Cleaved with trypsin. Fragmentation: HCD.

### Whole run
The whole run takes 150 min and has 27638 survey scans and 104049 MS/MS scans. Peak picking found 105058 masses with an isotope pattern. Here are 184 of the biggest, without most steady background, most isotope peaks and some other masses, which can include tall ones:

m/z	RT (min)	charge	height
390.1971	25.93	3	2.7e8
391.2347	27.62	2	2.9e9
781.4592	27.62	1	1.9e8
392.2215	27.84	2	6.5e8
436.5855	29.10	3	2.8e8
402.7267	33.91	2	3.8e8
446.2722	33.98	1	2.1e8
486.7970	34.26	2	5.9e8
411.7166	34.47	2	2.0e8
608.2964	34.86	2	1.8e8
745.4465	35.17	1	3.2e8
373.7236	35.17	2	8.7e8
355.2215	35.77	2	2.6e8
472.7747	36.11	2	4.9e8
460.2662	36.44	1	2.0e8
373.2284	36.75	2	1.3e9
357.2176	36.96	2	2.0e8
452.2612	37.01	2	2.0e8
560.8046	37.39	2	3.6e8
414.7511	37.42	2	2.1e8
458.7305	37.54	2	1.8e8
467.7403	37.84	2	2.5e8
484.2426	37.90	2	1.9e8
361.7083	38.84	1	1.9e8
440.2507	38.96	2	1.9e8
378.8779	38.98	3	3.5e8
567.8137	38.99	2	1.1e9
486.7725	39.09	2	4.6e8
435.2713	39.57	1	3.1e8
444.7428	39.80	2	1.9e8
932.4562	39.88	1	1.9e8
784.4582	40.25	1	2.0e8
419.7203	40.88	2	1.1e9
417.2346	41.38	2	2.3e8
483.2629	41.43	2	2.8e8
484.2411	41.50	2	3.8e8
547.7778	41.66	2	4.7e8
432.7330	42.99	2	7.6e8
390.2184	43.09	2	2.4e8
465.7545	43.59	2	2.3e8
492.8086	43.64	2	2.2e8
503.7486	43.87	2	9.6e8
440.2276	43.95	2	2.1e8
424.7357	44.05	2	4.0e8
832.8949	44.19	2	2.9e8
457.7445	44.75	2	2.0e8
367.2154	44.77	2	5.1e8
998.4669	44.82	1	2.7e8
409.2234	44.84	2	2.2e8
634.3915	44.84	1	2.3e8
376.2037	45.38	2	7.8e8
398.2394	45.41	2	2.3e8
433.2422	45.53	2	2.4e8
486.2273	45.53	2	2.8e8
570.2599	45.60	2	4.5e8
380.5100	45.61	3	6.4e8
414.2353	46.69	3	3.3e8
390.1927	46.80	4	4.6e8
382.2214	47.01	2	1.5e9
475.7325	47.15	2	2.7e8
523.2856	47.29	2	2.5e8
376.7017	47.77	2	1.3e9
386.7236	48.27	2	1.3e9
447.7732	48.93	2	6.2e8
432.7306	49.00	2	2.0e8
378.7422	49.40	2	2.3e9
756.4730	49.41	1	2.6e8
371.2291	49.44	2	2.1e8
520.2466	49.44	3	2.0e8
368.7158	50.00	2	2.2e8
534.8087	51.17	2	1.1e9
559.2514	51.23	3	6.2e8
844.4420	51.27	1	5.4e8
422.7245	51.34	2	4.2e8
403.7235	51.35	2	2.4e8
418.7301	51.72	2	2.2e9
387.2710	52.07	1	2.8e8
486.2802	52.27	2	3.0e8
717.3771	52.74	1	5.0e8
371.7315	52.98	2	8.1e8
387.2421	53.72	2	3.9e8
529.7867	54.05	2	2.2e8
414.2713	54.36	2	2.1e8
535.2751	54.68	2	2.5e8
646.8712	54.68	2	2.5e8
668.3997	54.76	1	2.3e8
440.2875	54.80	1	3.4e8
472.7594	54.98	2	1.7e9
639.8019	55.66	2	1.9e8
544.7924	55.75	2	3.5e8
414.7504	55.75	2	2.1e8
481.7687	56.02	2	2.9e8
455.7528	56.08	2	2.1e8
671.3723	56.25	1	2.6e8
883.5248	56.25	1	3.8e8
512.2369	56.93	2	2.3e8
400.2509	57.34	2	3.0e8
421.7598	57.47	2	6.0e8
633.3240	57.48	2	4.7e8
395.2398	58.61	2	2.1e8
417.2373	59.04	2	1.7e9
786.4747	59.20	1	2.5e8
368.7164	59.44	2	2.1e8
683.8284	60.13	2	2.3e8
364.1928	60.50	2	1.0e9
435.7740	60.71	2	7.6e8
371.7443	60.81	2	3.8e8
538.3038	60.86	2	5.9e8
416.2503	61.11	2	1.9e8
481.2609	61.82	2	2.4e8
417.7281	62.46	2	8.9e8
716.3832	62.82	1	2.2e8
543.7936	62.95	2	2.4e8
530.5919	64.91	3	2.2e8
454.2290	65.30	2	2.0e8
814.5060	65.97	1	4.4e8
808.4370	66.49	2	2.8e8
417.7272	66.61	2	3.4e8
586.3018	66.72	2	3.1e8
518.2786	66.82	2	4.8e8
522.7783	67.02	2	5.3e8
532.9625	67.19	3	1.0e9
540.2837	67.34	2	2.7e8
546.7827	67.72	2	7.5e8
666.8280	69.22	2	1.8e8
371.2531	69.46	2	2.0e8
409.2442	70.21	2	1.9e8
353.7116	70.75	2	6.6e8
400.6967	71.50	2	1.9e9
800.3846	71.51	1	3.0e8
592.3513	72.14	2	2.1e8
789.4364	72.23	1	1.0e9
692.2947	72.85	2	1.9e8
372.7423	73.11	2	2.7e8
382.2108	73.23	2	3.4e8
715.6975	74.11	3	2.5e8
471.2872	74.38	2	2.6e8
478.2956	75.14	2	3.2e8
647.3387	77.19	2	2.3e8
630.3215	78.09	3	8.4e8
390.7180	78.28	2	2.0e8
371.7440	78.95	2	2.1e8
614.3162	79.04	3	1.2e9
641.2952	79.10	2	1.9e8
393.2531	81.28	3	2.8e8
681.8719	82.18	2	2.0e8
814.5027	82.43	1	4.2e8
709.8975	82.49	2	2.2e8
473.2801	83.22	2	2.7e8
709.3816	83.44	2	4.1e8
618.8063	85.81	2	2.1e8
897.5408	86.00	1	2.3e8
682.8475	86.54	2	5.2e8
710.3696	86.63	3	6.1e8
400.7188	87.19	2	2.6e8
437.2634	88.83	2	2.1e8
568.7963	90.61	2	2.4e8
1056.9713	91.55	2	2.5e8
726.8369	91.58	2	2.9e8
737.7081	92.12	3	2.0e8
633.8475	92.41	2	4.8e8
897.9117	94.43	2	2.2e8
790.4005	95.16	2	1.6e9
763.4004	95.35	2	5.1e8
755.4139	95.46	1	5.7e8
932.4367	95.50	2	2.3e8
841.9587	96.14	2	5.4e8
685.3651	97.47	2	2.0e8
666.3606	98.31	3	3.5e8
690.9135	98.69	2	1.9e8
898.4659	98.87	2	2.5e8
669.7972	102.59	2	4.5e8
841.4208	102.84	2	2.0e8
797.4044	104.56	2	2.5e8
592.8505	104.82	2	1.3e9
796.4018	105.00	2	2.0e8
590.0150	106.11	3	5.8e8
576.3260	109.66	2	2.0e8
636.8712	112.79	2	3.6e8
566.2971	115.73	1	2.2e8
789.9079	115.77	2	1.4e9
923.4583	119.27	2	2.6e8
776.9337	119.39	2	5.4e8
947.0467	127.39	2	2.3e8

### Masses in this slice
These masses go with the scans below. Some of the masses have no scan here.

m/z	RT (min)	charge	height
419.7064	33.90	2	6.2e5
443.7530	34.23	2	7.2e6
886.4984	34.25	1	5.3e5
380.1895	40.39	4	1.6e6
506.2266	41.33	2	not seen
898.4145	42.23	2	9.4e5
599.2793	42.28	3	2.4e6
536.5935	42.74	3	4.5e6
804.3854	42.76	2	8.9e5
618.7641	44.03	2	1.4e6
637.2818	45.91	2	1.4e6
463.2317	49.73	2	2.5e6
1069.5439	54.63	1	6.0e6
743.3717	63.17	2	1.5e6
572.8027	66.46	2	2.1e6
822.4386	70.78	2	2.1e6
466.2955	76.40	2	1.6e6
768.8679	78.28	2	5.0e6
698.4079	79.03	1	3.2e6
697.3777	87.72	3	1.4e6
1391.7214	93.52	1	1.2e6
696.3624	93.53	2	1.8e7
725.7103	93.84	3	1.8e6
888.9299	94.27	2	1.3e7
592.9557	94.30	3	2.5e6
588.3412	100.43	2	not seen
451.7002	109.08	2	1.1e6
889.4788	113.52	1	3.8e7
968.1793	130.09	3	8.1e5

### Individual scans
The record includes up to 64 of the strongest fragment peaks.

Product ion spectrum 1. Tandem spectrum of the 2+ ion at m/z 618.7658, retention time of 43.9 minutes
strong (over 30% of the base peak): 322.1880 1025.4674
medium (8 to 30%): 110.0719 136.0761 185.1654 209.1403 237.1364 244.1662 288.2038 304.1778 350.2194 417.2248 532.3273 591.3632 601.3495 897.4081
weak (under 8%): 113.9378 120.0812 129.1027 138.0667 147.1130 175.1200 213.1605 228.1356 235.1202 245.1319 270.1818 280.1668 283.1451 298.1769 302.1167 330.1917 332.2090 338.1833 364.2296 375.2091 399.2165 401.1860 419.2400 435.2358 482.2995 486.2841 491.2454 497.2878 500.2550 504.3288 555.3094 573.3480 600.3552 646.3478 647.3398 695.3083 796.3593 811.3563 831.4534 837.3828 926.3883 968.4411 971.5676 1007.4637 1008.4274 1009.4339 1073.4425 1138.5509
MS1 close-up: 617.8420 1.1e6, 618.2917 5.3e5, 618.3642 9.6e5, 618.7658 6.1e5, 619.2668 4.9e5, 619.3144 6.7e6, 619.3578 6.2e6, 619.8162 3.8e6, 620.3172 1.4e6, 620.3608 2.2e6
Call: YFDTC[Carbamidomethyl]SSAASK
ID confidence: tentative, 60%
Fragment matches: immonium F 120.08 | y1-H2O+ 129.10 | immonium Y 136.08 | y1+ 147.11 | a2+ 283.15 | y8+ 811.36 | y9+ 926.39 | y10+ 1073.44

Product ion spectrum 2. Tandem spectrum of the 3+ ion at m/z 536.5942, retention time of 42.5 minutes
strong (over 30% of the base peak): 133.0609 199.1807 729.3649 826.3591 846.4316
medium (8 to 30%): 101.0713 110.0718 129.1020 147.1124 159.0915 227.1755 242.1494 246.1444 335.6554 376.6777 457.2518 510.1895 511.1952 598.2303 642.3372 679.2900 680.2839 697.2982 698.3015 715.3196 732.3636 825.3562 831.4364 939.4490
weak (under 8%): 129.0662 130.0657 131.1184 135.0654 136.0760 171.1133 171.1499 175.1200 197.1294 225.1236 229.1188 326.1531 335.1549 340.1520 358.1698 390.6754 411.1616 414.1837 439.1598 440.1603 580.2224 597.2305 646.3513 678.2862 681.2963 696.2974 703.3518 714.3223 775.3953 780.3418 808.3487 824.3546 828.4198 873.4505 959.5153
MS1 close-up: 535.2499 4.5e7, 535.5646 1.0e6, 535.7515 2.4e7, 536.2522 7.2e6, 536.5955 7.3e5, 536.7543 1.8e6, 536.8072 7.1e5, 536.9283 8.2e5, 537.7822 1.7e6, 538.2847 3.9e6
Call: TPSGHNWVSGQGAGPR
ID confidence: fair, 80%
Fragment matches: immonium Q 101.07 | immonium H 110.07 | immonium W 159.09 | a2+ 171.11 | y1+ 175.12 | b7++ 390.68 | y5+ 457.25 | y7+ 642.34 | y8+ 729.36 | b7+ 780.34

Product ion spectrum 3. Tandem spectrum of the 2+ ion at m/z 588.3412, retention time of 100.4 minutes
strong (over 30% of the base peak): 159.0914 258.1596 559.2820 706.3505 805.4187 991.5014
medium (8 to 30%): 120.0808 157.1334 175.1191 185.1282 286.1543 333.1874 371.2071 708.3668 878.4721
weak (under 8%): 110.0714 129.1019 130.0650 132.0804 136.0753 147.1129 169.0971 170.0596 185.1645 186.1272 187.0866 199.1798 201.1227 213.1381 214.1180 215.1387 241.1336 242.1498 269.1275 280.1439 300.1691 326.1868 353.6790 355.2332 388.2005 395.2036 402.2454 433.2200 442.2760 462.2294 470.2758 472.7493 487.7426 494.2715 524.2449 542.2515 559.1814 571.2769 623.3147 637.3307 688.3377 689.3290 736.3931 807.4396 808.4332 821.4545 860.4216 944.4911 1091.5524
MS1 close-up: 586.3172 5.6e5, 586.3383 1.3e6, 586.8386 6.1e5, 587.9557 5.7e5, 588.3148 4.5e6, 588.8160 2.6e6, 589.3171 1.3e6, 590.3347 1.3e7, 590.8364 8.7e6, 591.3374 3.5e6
Call: LALGIALEGYR
ID confidence: good, 90%
Fragment matches: immonium Y 136.08 | a2+ 157.13 | y1+ 175.12 | b2+ 185.13 | b4+ 355.23 | y3+ 395.20 | y4+ 524.24 | y5+ 637.33 | y6+ 708.37 | y7+ 821.45 | y8+ 878.47

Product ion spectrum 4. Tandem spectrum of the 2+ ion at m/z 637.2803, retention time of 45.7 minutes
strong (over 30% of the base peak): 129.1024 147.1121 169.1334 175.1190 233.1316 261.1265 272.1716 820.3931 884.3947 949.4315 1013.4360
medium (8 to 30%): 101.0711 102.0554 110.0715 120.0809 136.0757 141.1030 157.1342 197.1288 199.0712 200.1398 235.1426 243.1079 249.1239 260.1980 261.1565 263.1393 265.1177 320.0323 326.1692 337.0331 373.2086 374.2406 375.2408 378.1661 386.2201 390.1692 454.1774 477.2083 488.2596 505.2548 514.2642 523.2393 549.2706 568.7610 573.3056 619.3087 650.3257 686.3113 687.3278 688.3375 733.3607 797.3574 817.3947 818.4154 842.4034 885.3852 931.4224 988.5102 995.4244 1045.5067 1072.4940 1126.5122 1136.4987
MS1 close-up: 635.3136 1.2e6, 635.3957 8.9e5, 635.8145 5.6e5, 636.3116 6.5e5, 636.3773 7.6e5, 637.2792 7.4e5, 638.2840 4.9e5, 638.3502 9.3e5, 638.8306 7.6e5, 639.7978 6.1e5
Call: M[Oxidation]IEMEESFNK
ID confidence: good, 90%
Fragment matches: immonium E 102.06 | immonium F 120.08 | y1-H2O+ 129.10 | y1+ 147.11 | b2-CH4SO+ 197.13 | a2+ 233.13 | b2+ 261.13 | y2+ 261.16 | b3-CH4SO+ 326.17 | b3+ 390.17 | y7+ 884.39 | y8-H2O+ 995.42 | y8+ 1013.44 | y9+ 1126.51

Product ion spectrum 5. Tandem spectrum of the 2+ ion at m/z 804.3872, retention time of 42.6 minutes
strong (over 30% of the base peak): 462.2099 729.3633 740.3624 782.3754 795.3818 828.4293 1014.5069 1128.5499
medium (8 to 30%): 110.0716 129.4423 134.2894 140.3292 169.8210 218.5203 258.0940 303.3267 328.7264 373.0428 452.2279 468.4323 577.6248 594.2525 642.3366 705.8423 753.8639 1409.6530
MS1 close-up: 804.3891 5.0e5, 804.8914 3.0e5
Call: TPSGHNWVSGQGAGPR
ID confidence: good, 90%
Fragment matches: immonium H 110.07 | b5-H2O+ 462.21 | b6+ 594.25 | y7+ 642.34 | y8+ 729.36 | y15++ 753.86 | prec-H2O++ 795.38 | y9+ 828.43 | y10+ 1014.51 | y11+ 1128.55 | y14+ 1409.65

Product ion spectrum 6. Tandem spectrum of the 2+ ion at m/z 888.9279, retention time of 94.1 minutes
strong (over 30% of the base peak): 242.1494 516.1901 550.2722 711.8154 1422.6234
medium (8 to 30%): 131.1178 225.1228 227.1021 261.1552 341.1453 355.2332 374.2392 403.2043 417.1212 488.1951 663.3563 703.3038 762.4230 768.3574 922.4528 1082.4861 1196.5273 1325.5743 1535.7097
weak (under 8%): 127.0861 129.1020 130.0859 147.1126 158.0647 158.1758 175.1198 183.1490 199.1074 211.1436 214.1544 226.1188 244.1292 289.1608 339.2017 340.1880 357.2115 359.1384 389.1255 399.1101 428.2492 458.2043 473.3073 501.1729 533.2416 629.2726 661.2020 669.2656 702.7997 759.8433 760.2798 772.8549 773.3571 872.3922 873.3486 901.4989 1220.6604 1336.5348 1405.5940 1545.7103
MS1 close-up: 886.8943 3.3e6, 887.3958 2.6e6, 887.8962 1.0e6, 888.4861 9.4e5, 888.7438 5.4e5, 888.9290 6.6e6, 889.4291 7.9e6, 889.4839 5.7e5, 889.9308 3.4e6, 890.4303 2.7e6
Call: LQLPENC[Carbamidomethyl]C[Carbamidomethyl]VIFNNR
ID confidence: firm, 99%
Fragment matches: y1+ 175.12 | int. LP-CO 183.15 | int. PE-CO 199.11 | int. LP 211.14 | a2+ 214.15 | b2-NH3+ 225.12 | int. PE 227.10 | b2+ 242.15 | y2+ 289.16 | int. QLP 339.20 | int. LPE 340.19 | int. PEN 341.15 | b3+ 355.23 | y3+ 403.20 | int. PENC[Carbamidomethyl] 501.17 | y4-NH3+ 533.24 | y4+ 550.27 | int. PENC[Carbamidomethyl]C[Carbamidomethyl] 661.20 | y5+ 663.36 | y11-NH3++ 703.30 | y11++ 711.82 | y12-NH3++ 759.84 | y6+ 762.42 | y12++ 768.36 | y7+ 922.45 | y8+ 1082.49 | y9+ 1196.53 | y10+ 1325.57 | y11-NH3+ 1405.59 | y11+ 1422.62 | y12+ 1535.71

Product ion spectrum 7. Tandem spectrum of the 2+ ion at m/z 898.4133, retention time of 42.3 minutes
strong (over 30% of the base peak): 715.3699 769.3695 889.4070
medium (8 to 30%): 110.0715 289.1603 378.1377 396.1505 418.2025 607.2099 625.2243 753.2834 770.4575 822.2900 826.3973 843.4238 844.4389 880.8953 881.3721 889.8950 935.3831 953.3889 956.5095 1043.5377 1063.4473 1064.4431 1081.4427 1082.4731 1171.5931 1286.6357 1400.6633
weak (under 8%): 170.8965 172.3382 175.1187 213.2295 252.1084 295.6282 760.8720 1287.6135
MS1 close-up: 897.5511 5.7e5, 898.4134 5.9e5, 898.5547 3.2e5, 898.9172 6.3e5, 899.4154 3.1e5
Call: EEHNDQSLQPTVENR
ID confidence: firm, 99%
Fragment matches: immonium H 110.07 | y1+ 175.12 | int. HN 252.11 | y2+ 289.16 | b3-H2O+ 378.14 | b3+ 396.15 | y3+ 418.20 | b5-H2O+ 607.21 | b5+ 625.22 | y6+ 715.37 | b6+ 753.28 | y13-NH3++ 760.87 | y13++ 769.37 | b7-H2O+ 822.29 | y7-NH3+ 826.40 | y7+ 843.42 | prec-H2O++ 889.41 | prec-NH3++ 889.90 | b8-H2O+ 935.38 | b8+ 953.39 | y8+ 956.51 | y9+ 1043.54 | b9-H2O+ 1063.45 | b9-NH3+ 1064.44 | b9+ 1081.44 | y10+ 1171.59 | y11+ 1286.64 | y12+ 1400.66

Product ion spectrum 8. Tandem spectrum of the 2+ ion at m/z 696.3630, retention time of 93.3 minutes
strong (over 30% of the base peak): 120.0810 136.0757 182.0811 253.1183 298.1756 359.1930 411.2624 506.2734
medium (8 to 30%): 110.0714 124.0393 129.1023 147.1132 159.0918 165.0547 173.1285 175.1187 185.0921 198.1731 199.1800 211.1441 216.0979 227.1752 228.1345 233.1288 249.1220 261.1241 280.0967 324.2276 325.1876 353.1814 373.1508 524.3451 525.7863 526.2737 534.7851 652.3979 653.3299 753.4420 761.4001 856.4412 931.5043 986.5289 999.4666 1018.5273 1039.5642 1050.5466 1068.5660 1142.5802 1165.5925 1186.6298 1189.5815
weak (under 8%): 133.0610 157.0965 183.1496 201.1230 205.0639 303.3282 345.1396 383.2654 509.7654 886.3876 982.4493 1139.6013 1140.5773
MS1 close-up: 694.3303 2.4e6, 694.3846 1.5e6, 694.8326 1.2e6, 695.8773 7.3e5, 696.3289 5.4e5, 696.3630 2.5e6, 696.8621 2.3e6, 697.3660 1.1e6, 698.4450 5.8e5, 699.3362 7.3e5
Call: SPIILQTSNGGAAY
ID confidence: firm, 99%
Fragment matches: immonium Y 136.08 | a2+ 157.10 | y1+ 182.08 | b2+ 185.09 | y2+ 253.12 | b3+ 298.18 | int. PII 324.23 | a4+ 383.27 | b4+ 411.26 | b5+ 524.35 | b6+ 652.40 | b7+ 753.44 | b11-H2O+ 1050.55 | b11+ 1068.57 | b12+ 1139.60

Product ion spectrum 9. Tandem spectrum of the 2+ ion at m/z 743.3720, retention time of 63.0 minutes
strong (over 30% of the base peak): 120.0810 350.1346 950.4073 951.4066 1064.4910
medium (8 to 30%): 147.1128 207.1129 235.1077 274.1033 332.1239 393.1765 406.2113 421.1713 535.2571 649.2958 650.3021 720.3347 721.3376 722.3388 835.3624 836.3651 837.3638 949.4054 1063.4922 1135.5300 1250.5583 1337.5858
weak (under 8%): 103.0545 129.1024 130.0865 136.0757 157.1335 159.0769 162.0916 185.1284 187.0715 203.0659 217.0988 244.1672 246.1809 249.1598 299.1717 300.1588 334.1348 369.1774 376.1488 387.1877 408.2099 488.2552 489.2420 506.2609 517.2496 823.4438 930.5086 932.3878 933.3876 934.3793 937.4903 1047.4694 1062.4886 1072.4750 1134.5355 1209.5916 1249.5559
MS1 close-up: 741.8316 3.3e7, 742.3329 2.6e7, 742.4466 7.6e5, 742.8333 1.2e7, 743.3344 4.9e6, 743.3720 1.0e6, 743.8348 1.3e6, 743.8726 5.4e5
Call: LYGGSANGSNAVTFK
ID confidence: tentative, 45%
Fragment matches: immonium F 120.08 | y1-H2O+ 129.10 | y1-NH3+ 130.09 | immonium Y 136.08 | y1+ 147.11 | a2+ 249.16 | b8+ 720.33 | y8+ 823.44 | y9+ 937.49 | y12-H2O+ 1134.54 | y12-NH3+ 1135.53 | y13+ 1209.59

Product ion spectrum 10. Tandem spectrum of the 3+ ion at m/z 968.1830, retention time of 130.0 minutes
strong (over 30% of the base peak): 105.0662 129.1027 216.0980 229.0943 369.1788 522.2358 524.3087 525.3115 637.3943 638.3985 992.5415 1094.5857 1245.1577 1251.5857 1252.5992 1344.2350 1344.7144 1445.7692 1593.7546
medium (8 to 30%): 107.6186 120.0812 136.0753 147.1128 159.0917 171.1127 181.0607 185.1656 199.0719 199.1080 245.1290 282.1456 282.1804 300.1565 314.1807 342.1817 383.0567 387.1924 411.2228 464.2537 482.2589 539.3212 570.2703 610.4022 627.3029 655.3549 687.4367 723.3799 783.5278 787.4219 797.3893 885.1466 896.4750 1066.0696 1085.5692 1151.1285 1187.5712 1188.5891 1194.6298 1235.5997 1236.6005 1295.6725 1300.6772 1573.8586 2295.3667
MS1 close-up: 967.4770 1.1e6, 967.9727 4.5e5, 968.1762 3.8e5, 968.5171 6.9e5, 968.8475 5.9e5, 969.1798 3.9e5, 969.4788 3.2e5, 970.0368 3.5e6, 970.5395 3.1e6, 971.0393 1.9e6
Call: SQPTTSIGFPALEKPLGDFNDLSQLVK
ID confidence: good, 90%
Fragment matches: immonium F 120.08 | y1-H2O+ 129.10 | y1+ 147.11 | b2-NH3+ 199.07 | b2+ 216.10 | int. PTT-H2O 282.15 | int. PAL 282.18 | int. PTT 300.16 | int. PALE 411.22 | int. PALEK 539.32 | y6+ 687.44 | y13++ 723.38 | y14++ 787.42 | y25+++ 896.48 | y18++ 992.54 | y19++ 1066.07 | y20-H2O++ 1085.57 | y20++ 1094.59 | y21++ 1151.13 | y22++ 1194.63 | y23++ 1245.16 | y24++ 1295.67 | y25++ 1344.24 | y13+ 1445.77 | y14+ 1573.86

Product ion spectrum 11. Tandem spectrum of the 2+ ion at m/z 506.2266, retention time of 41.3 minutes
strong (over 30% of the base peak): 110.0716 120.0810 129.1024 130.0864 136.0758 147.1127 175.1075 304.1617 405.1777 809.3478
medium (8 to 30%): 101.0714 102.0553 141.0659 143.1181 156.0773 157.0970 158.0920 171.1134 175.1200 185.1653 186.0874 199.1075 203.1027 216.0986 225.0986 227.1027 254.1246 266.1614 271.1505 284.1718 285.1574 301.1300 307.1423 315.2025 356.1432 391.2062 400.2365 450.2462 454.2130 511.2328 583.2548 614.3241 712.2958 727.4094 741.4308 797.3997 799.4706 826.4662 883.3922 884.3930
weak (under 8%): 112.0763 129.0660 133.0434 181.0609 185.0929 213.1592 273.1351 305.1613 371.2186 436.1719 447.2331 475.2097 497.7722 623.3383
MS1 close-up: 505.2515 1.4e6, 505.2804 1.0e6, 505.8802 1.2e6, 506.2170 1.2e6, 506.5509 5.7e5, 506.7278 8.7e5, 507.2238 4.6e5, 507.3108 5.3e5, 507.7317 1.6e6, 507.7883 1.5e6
Call: TTPEEFC[Carbamidomethyl]K
ID confidence: firm, 99%
Fragment matches: immonium E 102.06 | immonium F 120.08 | y1-H2O+ 129.10 | y1-NH3+ 130.09 | immonium C(cam) 133.04 | y1+ 147.11 | a2+ 175.11 | b2-H2O+ 185.09 | b2+ 203.10 | y2+ 307.14 | int. PEE 356.14 | y6++ 405.18 | y3+ 454.21 | y4+ 583.25 | y5+ 712.30 | y6+ 809.35
Likely interfering peptide: NAVLNANPAK [z=2] - b2+ 186.09 | b3+ 285.16 | y3+ 315.20 | y6+ 614.32 | y7+ 727.41

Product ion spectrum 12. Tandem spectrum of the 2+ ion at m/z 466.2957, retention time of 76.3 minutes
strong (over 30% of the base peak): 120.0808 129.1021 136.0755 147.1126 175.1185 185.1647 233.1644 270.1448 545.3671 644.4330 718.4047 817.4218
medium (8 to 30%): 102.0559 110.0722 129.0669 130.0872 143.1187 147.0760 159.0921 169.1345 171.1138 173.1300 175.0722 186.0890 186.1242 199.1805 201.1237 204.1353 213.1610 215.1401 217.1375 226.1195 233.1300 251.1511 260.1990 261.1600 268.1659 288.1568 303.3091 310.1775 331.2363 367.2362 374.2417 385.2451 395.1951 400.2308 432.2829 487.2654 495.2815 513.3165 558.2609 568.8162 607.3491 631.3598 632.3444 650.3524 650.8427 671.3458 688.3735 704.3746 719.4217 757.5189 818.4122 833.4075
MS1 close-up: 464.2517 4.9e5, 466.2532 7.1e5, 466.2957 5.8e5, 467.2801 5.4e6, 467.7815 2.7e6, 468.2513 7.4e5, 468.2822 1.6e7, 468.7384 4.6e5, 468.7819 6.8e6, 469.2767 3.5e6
Call: SSLVITALK
ID confidence: firm, 99%
Fragment matches: y1-H2O+ 129.10 | y1-NH3+ 130.09 | a2+ 147.08 | y1+ 147.11 | b2+ 175.07 | y2+ 260.20 | b3-H2O+ 270.14 | b3+ 288.16 | y3+ 331.24 | int. VITA 385.25 | y4+ 432.28 | y5+ 545.37 | y6+ 644.43 | y7+ 757.52

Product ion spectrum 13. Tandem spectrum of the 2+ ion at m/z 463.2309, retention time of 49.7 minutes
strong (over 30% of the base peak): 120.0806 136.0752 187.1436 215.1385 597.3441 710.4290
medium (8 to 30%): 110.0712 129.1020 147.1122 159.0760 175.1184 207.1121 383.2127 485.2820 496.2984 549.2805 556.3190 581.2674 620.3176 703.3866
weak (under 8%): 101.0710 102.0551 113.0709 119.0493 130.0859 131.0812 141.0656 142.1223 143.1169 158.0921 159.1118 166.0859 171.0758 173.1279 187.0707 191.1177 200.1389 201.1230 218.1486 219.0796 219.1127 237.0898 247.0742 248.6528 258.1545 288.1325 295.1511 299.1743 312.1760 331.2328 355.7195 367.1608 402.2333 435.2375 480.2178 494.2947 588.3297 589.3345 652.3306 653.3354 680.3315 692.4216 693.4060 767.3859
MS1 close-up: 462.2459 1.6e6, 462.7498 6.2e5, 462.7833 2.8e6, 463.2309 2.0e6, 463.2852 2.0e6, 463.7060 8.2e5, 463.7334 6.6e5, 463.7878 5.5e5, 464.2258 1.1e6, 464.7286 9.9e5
Call: GTFANIM[Oxidation]R
ID confidence: firm, 99%
Fragment matches: immonium F 120.08 | a2+ 131.08 | b2-H2O+ 141.07 | y1-NH3+ 158.09 | b2+ 159.08 | y1+ 175.12 | y2-CH4SO+ 258.15 | b3-H2O+ 288.13 | y3+ 435.24 | y4-CH4SO+ 485.28 | y4+ 549.28 | y5-CH4SO+ 556.32 | y5+ 620.32 | y6-CH4SO+ 703.39 | y6+ 767.39

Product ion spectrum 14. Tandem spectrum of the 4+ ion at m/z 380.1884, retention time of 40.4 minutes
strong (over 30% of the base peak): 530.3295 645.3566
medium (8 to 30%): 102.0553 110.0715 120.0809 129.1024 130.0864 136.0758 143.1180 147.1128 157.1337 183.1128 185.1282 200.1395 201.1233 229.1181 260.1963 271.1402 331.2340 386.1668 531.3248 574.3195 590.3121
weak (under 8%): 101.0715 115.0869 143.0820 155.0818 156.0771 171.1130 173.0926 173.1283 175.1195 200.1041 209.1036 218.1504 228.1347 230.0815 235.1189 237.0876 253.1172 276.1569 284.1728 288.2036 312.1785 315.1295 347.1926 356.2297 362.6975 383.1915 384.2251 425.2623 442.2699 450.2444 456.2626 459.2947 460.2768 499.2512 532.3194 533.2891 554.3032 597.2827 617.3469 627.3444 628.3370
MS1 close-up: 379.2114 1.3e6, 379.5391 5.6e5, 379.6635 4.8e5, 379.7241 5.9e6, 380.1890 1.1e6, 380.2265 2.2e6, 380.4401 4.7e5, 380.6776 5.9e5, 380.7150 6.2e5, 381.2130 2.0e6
Call: EGIAHETPEEIHR
ID confidence: tentative, 50%
Alternatives: NDVNANDISDIAGAK with an M+1 precursor [speculative, 25%]
Fragment matches under the best match: a1+ 102.06 | immonium H 110.07 | y1+ 175.12 | y2+ 312.18 | y9+++ 383.19 | y3+ 425.26 | y4+ 554.30

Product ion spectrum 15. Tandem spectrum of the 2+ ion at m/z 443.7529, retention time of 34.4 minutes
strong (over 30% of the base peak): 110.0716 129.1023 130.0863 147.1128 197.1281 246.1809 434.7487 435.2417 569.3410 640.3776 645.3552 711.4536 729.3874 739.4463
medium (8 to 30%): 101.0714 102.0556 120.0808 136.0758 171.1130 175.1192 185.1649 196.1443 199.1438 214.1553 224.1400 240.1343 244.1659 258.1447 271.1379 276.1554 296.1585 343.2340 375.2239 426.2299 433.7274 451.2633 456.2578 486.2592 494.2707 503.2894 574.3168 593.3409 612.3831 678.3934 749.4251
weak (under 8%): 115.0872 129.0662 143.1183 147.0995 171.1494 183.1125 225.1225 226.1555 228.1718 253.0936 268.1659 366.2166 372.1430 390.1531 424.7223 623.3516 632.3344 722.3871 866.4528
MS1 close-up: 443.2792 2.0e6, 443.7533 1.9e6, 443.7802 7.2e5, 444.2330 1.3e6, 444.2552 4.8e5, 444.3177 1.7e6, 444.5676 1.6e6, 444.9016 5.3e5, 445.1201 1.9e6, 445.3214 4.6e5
Call: QLAAQVEK
ID confidence: firm, 99%
Fragment matches: a1+ 101.07 | immonium E 102.06 | y1-H2O+ 129.10 | y1-NH3+ 130.09 | y1+ 147.11 | a2+ 214.16 | b2-H2O+ 224.14 | b2-NH3+ 225.12 | y2-H2O+ 258.14 | int. AAQ 271.14 | y2+ 276.16 | b3-NH3+ 296.16 | b4-H2O+ 366.22 | y3+ 375.22 | prec-H2O++ 434.75 | prec-NH3++ 435.24 | y4-NH3+ 486.26 | b5-H2O+ 494.27 | y5+ 574.32 | b6-H2O+ 593.34 | y6+ 645.36 | b7-H2O+ 722.39

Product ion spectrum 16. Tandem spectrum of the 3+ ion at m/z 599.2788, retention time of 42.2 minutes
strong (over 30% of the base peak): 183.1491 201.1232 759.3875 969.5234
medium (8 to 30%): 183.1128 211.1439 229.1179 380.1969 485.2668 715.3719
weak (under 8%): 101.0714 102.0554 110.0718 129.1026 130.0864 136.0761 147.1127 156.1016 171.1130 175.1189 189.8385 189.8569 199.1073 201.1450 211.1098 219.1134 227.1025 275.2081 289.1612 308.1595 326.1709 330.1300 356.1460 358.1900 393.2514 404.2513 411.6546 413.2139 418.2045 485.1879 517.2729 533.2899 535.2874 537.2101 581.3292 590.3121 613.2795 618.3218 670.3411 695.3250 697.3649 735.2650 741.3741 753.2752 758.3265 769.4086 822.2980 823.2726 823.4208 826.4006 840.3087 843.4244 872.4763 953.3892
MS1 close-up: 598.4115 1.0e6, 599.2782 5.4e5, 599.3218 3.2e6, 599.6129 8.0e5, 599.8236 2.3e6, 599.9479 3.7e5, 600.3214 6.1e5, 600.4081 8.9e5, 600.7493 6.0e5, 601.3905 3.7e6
Same neutral mass as scan 7, in a different charge state and at about the same time. Shared peaks include that scan's b6+, b8+, y1+, y2+, y3+, y6+ and y7+.
Call: EEHNDQSLQPTVENR
ID confidence: good, 90%
Fragment matches: immonium Q 101.07 | a1+ 102.06 | immonium H 110.07 | y1+ 175.12 | y2+ 289.16 | y6++ 358.19 | b7-H2O++ 411.65 | y7-H2O++ 413.21 | y3+ 418.20 | y4+ 517.27 | y5+ 618.32 | y6-H2O+ 697.36 | y6+ 715.37 | b6-H2O+ 735.27 | b6+ 753.28 | b7-H2O+ 822.30 | b7-NH3+ 823.27 | y7-NH3+ 826.40 | b7+ 840.31 | y7+ 843.42 | b8+ 953.39
Likely interfering peptide: EVPIPEEEKK [z=2] - y1+ 147.11 | b2+ 229.12 | y2+ 275.21 | b3+ 326.17 | y3+ 404.25 | y4+ 533.29 | y6+ 759.39 | y7+ 872.48 | y8+ 969.52

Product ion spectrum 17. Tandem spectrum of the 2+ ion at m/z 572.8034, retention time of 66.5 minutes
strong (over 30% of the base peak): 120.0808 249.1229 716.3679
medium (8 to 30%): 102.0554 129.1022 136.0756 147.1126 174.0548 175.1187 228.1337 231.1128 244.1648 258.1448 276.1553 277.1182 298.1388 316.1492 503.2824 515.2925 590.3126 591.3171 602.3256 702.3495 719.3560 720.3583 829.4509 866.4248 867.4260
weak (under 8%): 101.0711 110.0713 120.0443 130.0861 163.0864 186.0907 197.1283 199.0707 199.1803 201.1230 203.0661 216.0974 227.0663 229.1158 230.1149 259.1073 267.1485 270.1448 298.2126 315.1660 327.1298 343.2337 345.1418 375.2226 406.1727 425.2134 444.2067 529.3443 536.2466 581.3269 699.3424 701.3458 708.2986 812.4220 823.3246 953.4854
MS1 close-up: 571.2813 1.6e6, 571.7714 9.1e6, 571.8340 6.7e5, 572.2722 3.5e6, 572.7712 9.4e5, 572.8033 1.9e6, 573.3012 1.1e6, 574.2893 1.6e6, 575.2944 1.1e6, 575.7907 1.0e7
Call: DSIINSPVSGR
ID confidence: firm, 99%
Fragment matches: y1+ 175.12 | b2+ 203.07 | b3-H2O+ 298.14 | int. INS 315.17 | b3+ 316.15 | y5+ 515.29 | y6+ 602.33 | y7-NH3+ 699.34 | y7+ 716.37 | y8-NH3+ 812.42 | y8+ 829.45

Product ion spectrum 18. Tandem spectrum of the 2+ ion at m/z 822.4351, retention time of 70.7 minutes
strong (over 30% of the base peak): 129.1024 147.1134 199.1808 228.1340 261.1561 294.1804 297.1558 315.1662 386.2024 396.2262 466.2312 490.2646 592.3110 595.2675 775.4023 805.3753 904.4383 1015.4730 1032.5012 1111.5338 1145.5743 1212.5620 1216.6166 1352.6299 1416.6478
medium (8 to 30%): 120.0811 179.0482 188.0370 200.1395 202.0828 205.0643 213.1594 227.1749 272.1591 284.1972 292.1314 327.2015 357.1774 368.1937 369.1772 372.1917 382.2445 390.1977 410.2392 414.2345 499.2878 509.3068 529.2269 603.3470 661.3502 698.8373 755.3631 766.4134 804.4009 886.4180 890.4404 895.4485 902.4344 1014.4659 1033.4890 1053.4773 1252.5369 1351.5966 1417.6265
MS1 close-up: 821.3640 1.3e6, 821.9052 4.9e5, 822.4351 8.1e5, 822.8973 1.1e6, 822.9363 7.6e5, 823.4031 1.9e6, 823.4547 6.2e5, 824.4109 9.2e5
Call: INSIAIQENGTIEGGK
ID confidence: firm, 99%
Fragment matches: y1-H2O+ 129.10 | y1+ 147.11 | a2+ 200.14 | int. NS 202.08 | b2+ 228.13 | y3+ 261.16 | int. SIA 272.16 | b3-H2O+ 297.16 | b3+ 315.17 | int. IEGG 357.18 | y4-H2O+ 372.19 | int. NSIA 386.20 | y4+ 390.20 | b4-H2O+ 410.24 | b5+ 499.29 | y7+ 661.35 | y8+ 775.40 | y9-H2O+ 886.42 | y9+ 904.44 | y10-NH3+ 1015.47 | y10+ 1032.50 | y11+ 1145.57 | y12+ 1216.62

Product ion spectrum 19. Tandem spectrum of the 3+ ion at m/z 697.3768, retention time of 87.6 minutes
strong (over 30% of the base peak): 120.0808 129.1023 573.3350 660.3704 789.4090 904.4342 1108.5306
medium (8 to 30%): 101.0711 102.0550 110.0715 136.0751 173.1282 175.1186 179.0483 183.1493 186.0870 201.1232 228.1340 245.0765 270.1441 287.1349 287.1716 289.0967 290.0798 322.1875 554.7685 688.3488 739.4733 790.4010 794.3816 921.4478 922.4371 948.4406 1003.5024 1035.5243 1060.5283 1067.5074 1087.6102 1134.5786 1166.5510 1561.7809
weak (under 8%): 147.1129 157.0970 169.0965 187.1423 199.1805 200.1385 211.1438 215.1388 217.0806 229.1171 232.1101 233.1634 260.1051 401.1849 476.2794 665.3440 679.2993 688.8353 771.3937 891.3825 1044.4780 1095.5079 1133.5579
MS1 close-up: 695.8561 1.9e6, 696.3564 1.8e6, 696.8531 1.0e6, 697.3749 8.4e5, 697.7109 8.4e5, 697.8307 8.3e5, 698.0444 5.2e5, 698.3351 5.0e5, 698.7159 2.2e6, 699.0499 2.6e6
Call: ISSLKPIFGSGVDESPSTLR
ID confidence: firm, 99%
Fragment matches: immonium E 102.06 | immonium F 120.08 | int. GV-CO 129.10 | int. GV 157.10 | a2+ 173.13 | y1+ 175.12 | int. PI-CO 183.15 | int. TL-CO 187.14 | b2+ 201.12 | int. PI 211.14 | int. TL 215.14 | int. ES 217.08 | int. DE 245.08 | b3-H2O+ 270.14 | y5++ 287.17 | y4+ 476.28 | y5+ 573.34 | y6+ 660.37 | b7+ 739.47 | y7-H2O+ 771.39 | y7+ 789.41 | y8+ 904.43 | y9+ 1003.50 | y10+ 1060.53 | b11+ 1087.61 | y15+ 1561.78

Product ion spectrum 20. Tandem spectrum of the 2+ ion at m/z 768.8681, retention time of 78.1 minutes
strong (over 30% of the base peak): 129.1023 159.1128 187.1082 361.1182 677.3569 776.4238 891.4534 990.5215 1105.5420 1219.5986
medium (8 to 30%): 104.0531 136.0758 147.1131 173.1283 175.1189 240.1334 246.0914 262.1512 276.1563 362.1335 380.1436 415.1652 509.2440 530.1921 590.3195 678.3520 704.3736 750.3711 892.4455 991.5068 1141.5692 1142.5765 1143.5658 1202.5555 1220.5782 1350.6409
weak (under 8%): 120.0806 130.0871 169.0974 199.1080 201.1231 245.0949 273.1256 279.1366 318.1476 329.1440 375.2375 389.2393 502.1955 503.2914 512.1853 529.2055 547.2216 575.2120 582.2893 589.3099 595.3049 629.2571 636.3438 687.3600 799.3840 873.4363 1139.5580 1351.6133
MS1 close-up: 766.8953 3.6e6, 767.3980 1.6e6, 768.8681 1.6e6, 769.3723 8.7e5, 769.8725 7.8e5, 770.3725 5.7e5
Call: SVMNDVDVSSQLSR
ID confidence: firm, 99%
Fragment matches: immonium M 104.05 | a2+ 159.11 | b2-H2O+ 169.10 | int. LS-CO 173.13 | y1+ 175.12 | b2+ 187.11 | int. LS 201.12 | int. MN 246.09 | y2+ 262.15 | b3+ 318.15 | int. NDV 329.14 | int. MND 361.12 | y3+ 375.24 | b4-NH3+ 415.17 | y4+ 503.29 | b5-H2O+ 529.21 | b5-NH3+ 530.19 | b5+ 547.22 | y5+ 590.32 | b6-NH3+ 629.26 | y6+ 677.36 | y7+ 776.42 | y8-H2O+ 873.44 | y8+ 891.45 | y9+ 990.52 | y10+ 1105.54 | y11-NH3+ 1202.56 | y11+ 1219.60 | y12+ 1350.64

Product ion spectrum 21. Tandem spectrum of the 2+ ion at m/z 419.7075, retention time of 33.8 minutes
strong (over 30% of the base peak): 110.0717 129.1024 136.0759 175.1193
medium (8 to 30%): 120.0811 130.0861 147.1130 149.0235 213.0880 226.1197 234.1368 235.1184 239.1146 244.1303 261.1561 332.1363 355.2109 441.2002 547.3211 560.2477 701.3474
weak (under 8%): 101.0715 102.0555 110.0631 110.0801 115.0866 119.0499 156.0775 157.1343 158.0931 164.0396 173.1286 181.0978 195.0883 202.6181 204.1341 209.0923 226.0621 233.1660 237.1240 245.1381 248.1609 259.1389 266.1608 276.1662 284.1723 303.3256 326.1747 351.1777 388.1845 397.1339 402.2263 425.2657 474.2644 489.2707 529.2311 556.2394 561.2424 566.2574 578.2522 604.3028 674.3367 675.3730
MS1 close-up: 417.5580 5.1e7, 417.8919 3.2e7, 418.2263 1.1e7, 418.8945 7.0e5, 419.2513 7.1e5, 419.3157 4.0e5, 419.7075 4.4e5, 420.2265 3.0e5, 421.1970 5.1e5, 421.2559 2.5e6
Call: HPDIDNK
ID confidence: good, 95%
Fragment matches: immonium H 110.07 | y1-H2O+ 129.10 | y1-NH3+ 130.09 | y1+ 147.11 | b2+ 235.12 | y2-NH3+ 244.13 | y4++ 245.14 | y2+ 261.16 | b3-H2O+ 332.14 | y6++ 351.18 | int. PDID 441.20 | y4+ 489.27 | b5-H2O+ 560.25 | b5+ 578.25 | y5+ 604.30 | y6+ 701.35

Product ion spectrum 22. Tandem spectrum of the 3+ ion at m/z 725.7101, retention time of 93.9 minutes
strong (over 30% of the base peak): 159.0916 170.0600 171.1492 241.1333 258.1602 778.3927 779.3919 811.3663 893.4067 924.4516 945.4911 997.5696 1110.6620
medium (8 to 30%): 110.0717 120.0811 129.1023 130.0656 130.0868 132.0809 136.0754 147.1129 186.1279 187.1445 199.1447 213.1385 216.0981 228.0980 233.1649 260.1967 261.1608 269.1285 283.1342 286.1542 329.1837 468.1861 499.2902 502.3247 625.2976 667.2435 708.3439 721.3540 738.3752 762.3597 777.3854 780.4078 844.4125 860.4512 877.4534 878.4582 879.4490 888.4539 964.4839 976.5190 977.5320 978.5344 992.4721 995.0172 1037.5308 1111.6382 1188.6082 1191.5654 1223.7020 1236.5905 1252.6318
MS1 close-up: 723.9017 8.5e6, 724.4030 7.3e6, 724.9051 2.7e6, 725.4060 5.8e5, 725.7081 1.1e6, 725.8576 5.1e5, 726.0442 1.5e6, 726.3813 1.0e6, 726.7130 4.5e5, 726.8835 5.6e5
Call: WVDENGNHLLPANNVELIK
ID confidence: good, 90%
Fragment matches: immonium H 110.07 | y1-H2O+ 129.10 | y1-NH3+ 130.09 | y1+ 147.11 | immonium W 159.09 | y3++ 187.14 | a2+ 258.16 | y2+ 260.20 | b2+ 286.15 | b8-NH3++ 468.19 | y9++ 499.29 | y4+ 502.32 | int. PANNVE 625.30 | b16-NH3++ 893.41 | y17++ 945.49 | y18++ 995.02 | y9+ 997.57 | y10+ 1110.66

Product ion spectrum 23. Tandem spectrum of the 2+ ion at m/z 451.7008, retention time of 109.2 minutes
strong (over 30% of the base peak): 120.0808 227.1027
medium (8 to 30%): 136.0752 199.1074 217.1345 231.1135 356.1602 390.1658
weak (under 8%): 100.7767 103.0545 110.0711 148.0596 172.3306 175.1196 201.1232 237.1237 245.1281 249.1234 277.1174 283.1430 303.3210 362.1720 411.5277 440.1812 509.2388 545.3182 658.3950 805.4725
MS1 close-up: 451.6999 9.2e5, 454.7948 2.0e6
Call: no peptide assigned

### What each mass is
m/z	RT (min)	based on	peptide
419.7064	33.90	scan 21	HPDIDNK
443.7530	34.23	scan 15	QLAAQVEK
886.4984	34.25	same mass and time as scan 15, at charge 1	QLAAQVEK
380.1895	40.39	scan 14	EGIAHETPEEIHR (uncertain)
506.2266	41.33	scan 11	TTPEEFC[Carbamidomethyl]K
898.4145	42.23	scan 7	EEHNDQSLQPTVENR
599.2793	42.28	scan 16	EEHNDQSLQPTVENR
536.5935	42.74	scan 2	TPSGHNWVSGQGAGPR (uncertain)
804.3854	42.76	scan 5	TPSGHNWVSGQGAGPR
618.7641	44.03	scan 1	YFDTC[Carbamidomethyl]SSAASK (uncertain)
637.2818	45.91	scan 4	M[Oxidation]IEMEESFNK
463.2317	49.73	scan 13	GTFANIM[Oxidation]R
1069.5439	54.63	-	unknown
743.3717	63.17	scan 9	LYGGSANGSNAVTFK (only a guess)
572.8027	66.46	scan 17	DSIINSPVSGR
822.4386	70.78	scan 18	INSIAIQENGTIEGGK
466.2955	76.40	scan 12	SSLVITALK
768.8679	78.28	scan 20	SVMNDVDVSSQLSR
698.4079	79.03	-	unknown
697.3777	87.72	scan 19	ISSLKPIFGSGVDESPSTLR
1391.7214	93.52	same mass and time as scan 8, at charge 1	SPIILQTSNGGAAY
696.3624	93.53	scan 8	SPIILQTSNGGAAY
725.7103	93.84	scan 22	WVDENGNHLLPANNVELIK
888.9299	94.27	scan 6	LQLPENC[Carbamidomethyl]C[Carbamidomethyl]VIFNNR
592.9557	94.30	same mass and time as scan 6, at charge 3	LQLPENC[Carbamidomethyl]C[Carbamidomethyl]VIFNNR
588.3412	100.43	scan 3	LALGIALEGYR
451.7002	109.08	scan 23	unknown
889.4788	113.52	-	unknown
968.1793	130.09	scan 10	SQPTTSIGFPALEKPLGDFNDLSQLVK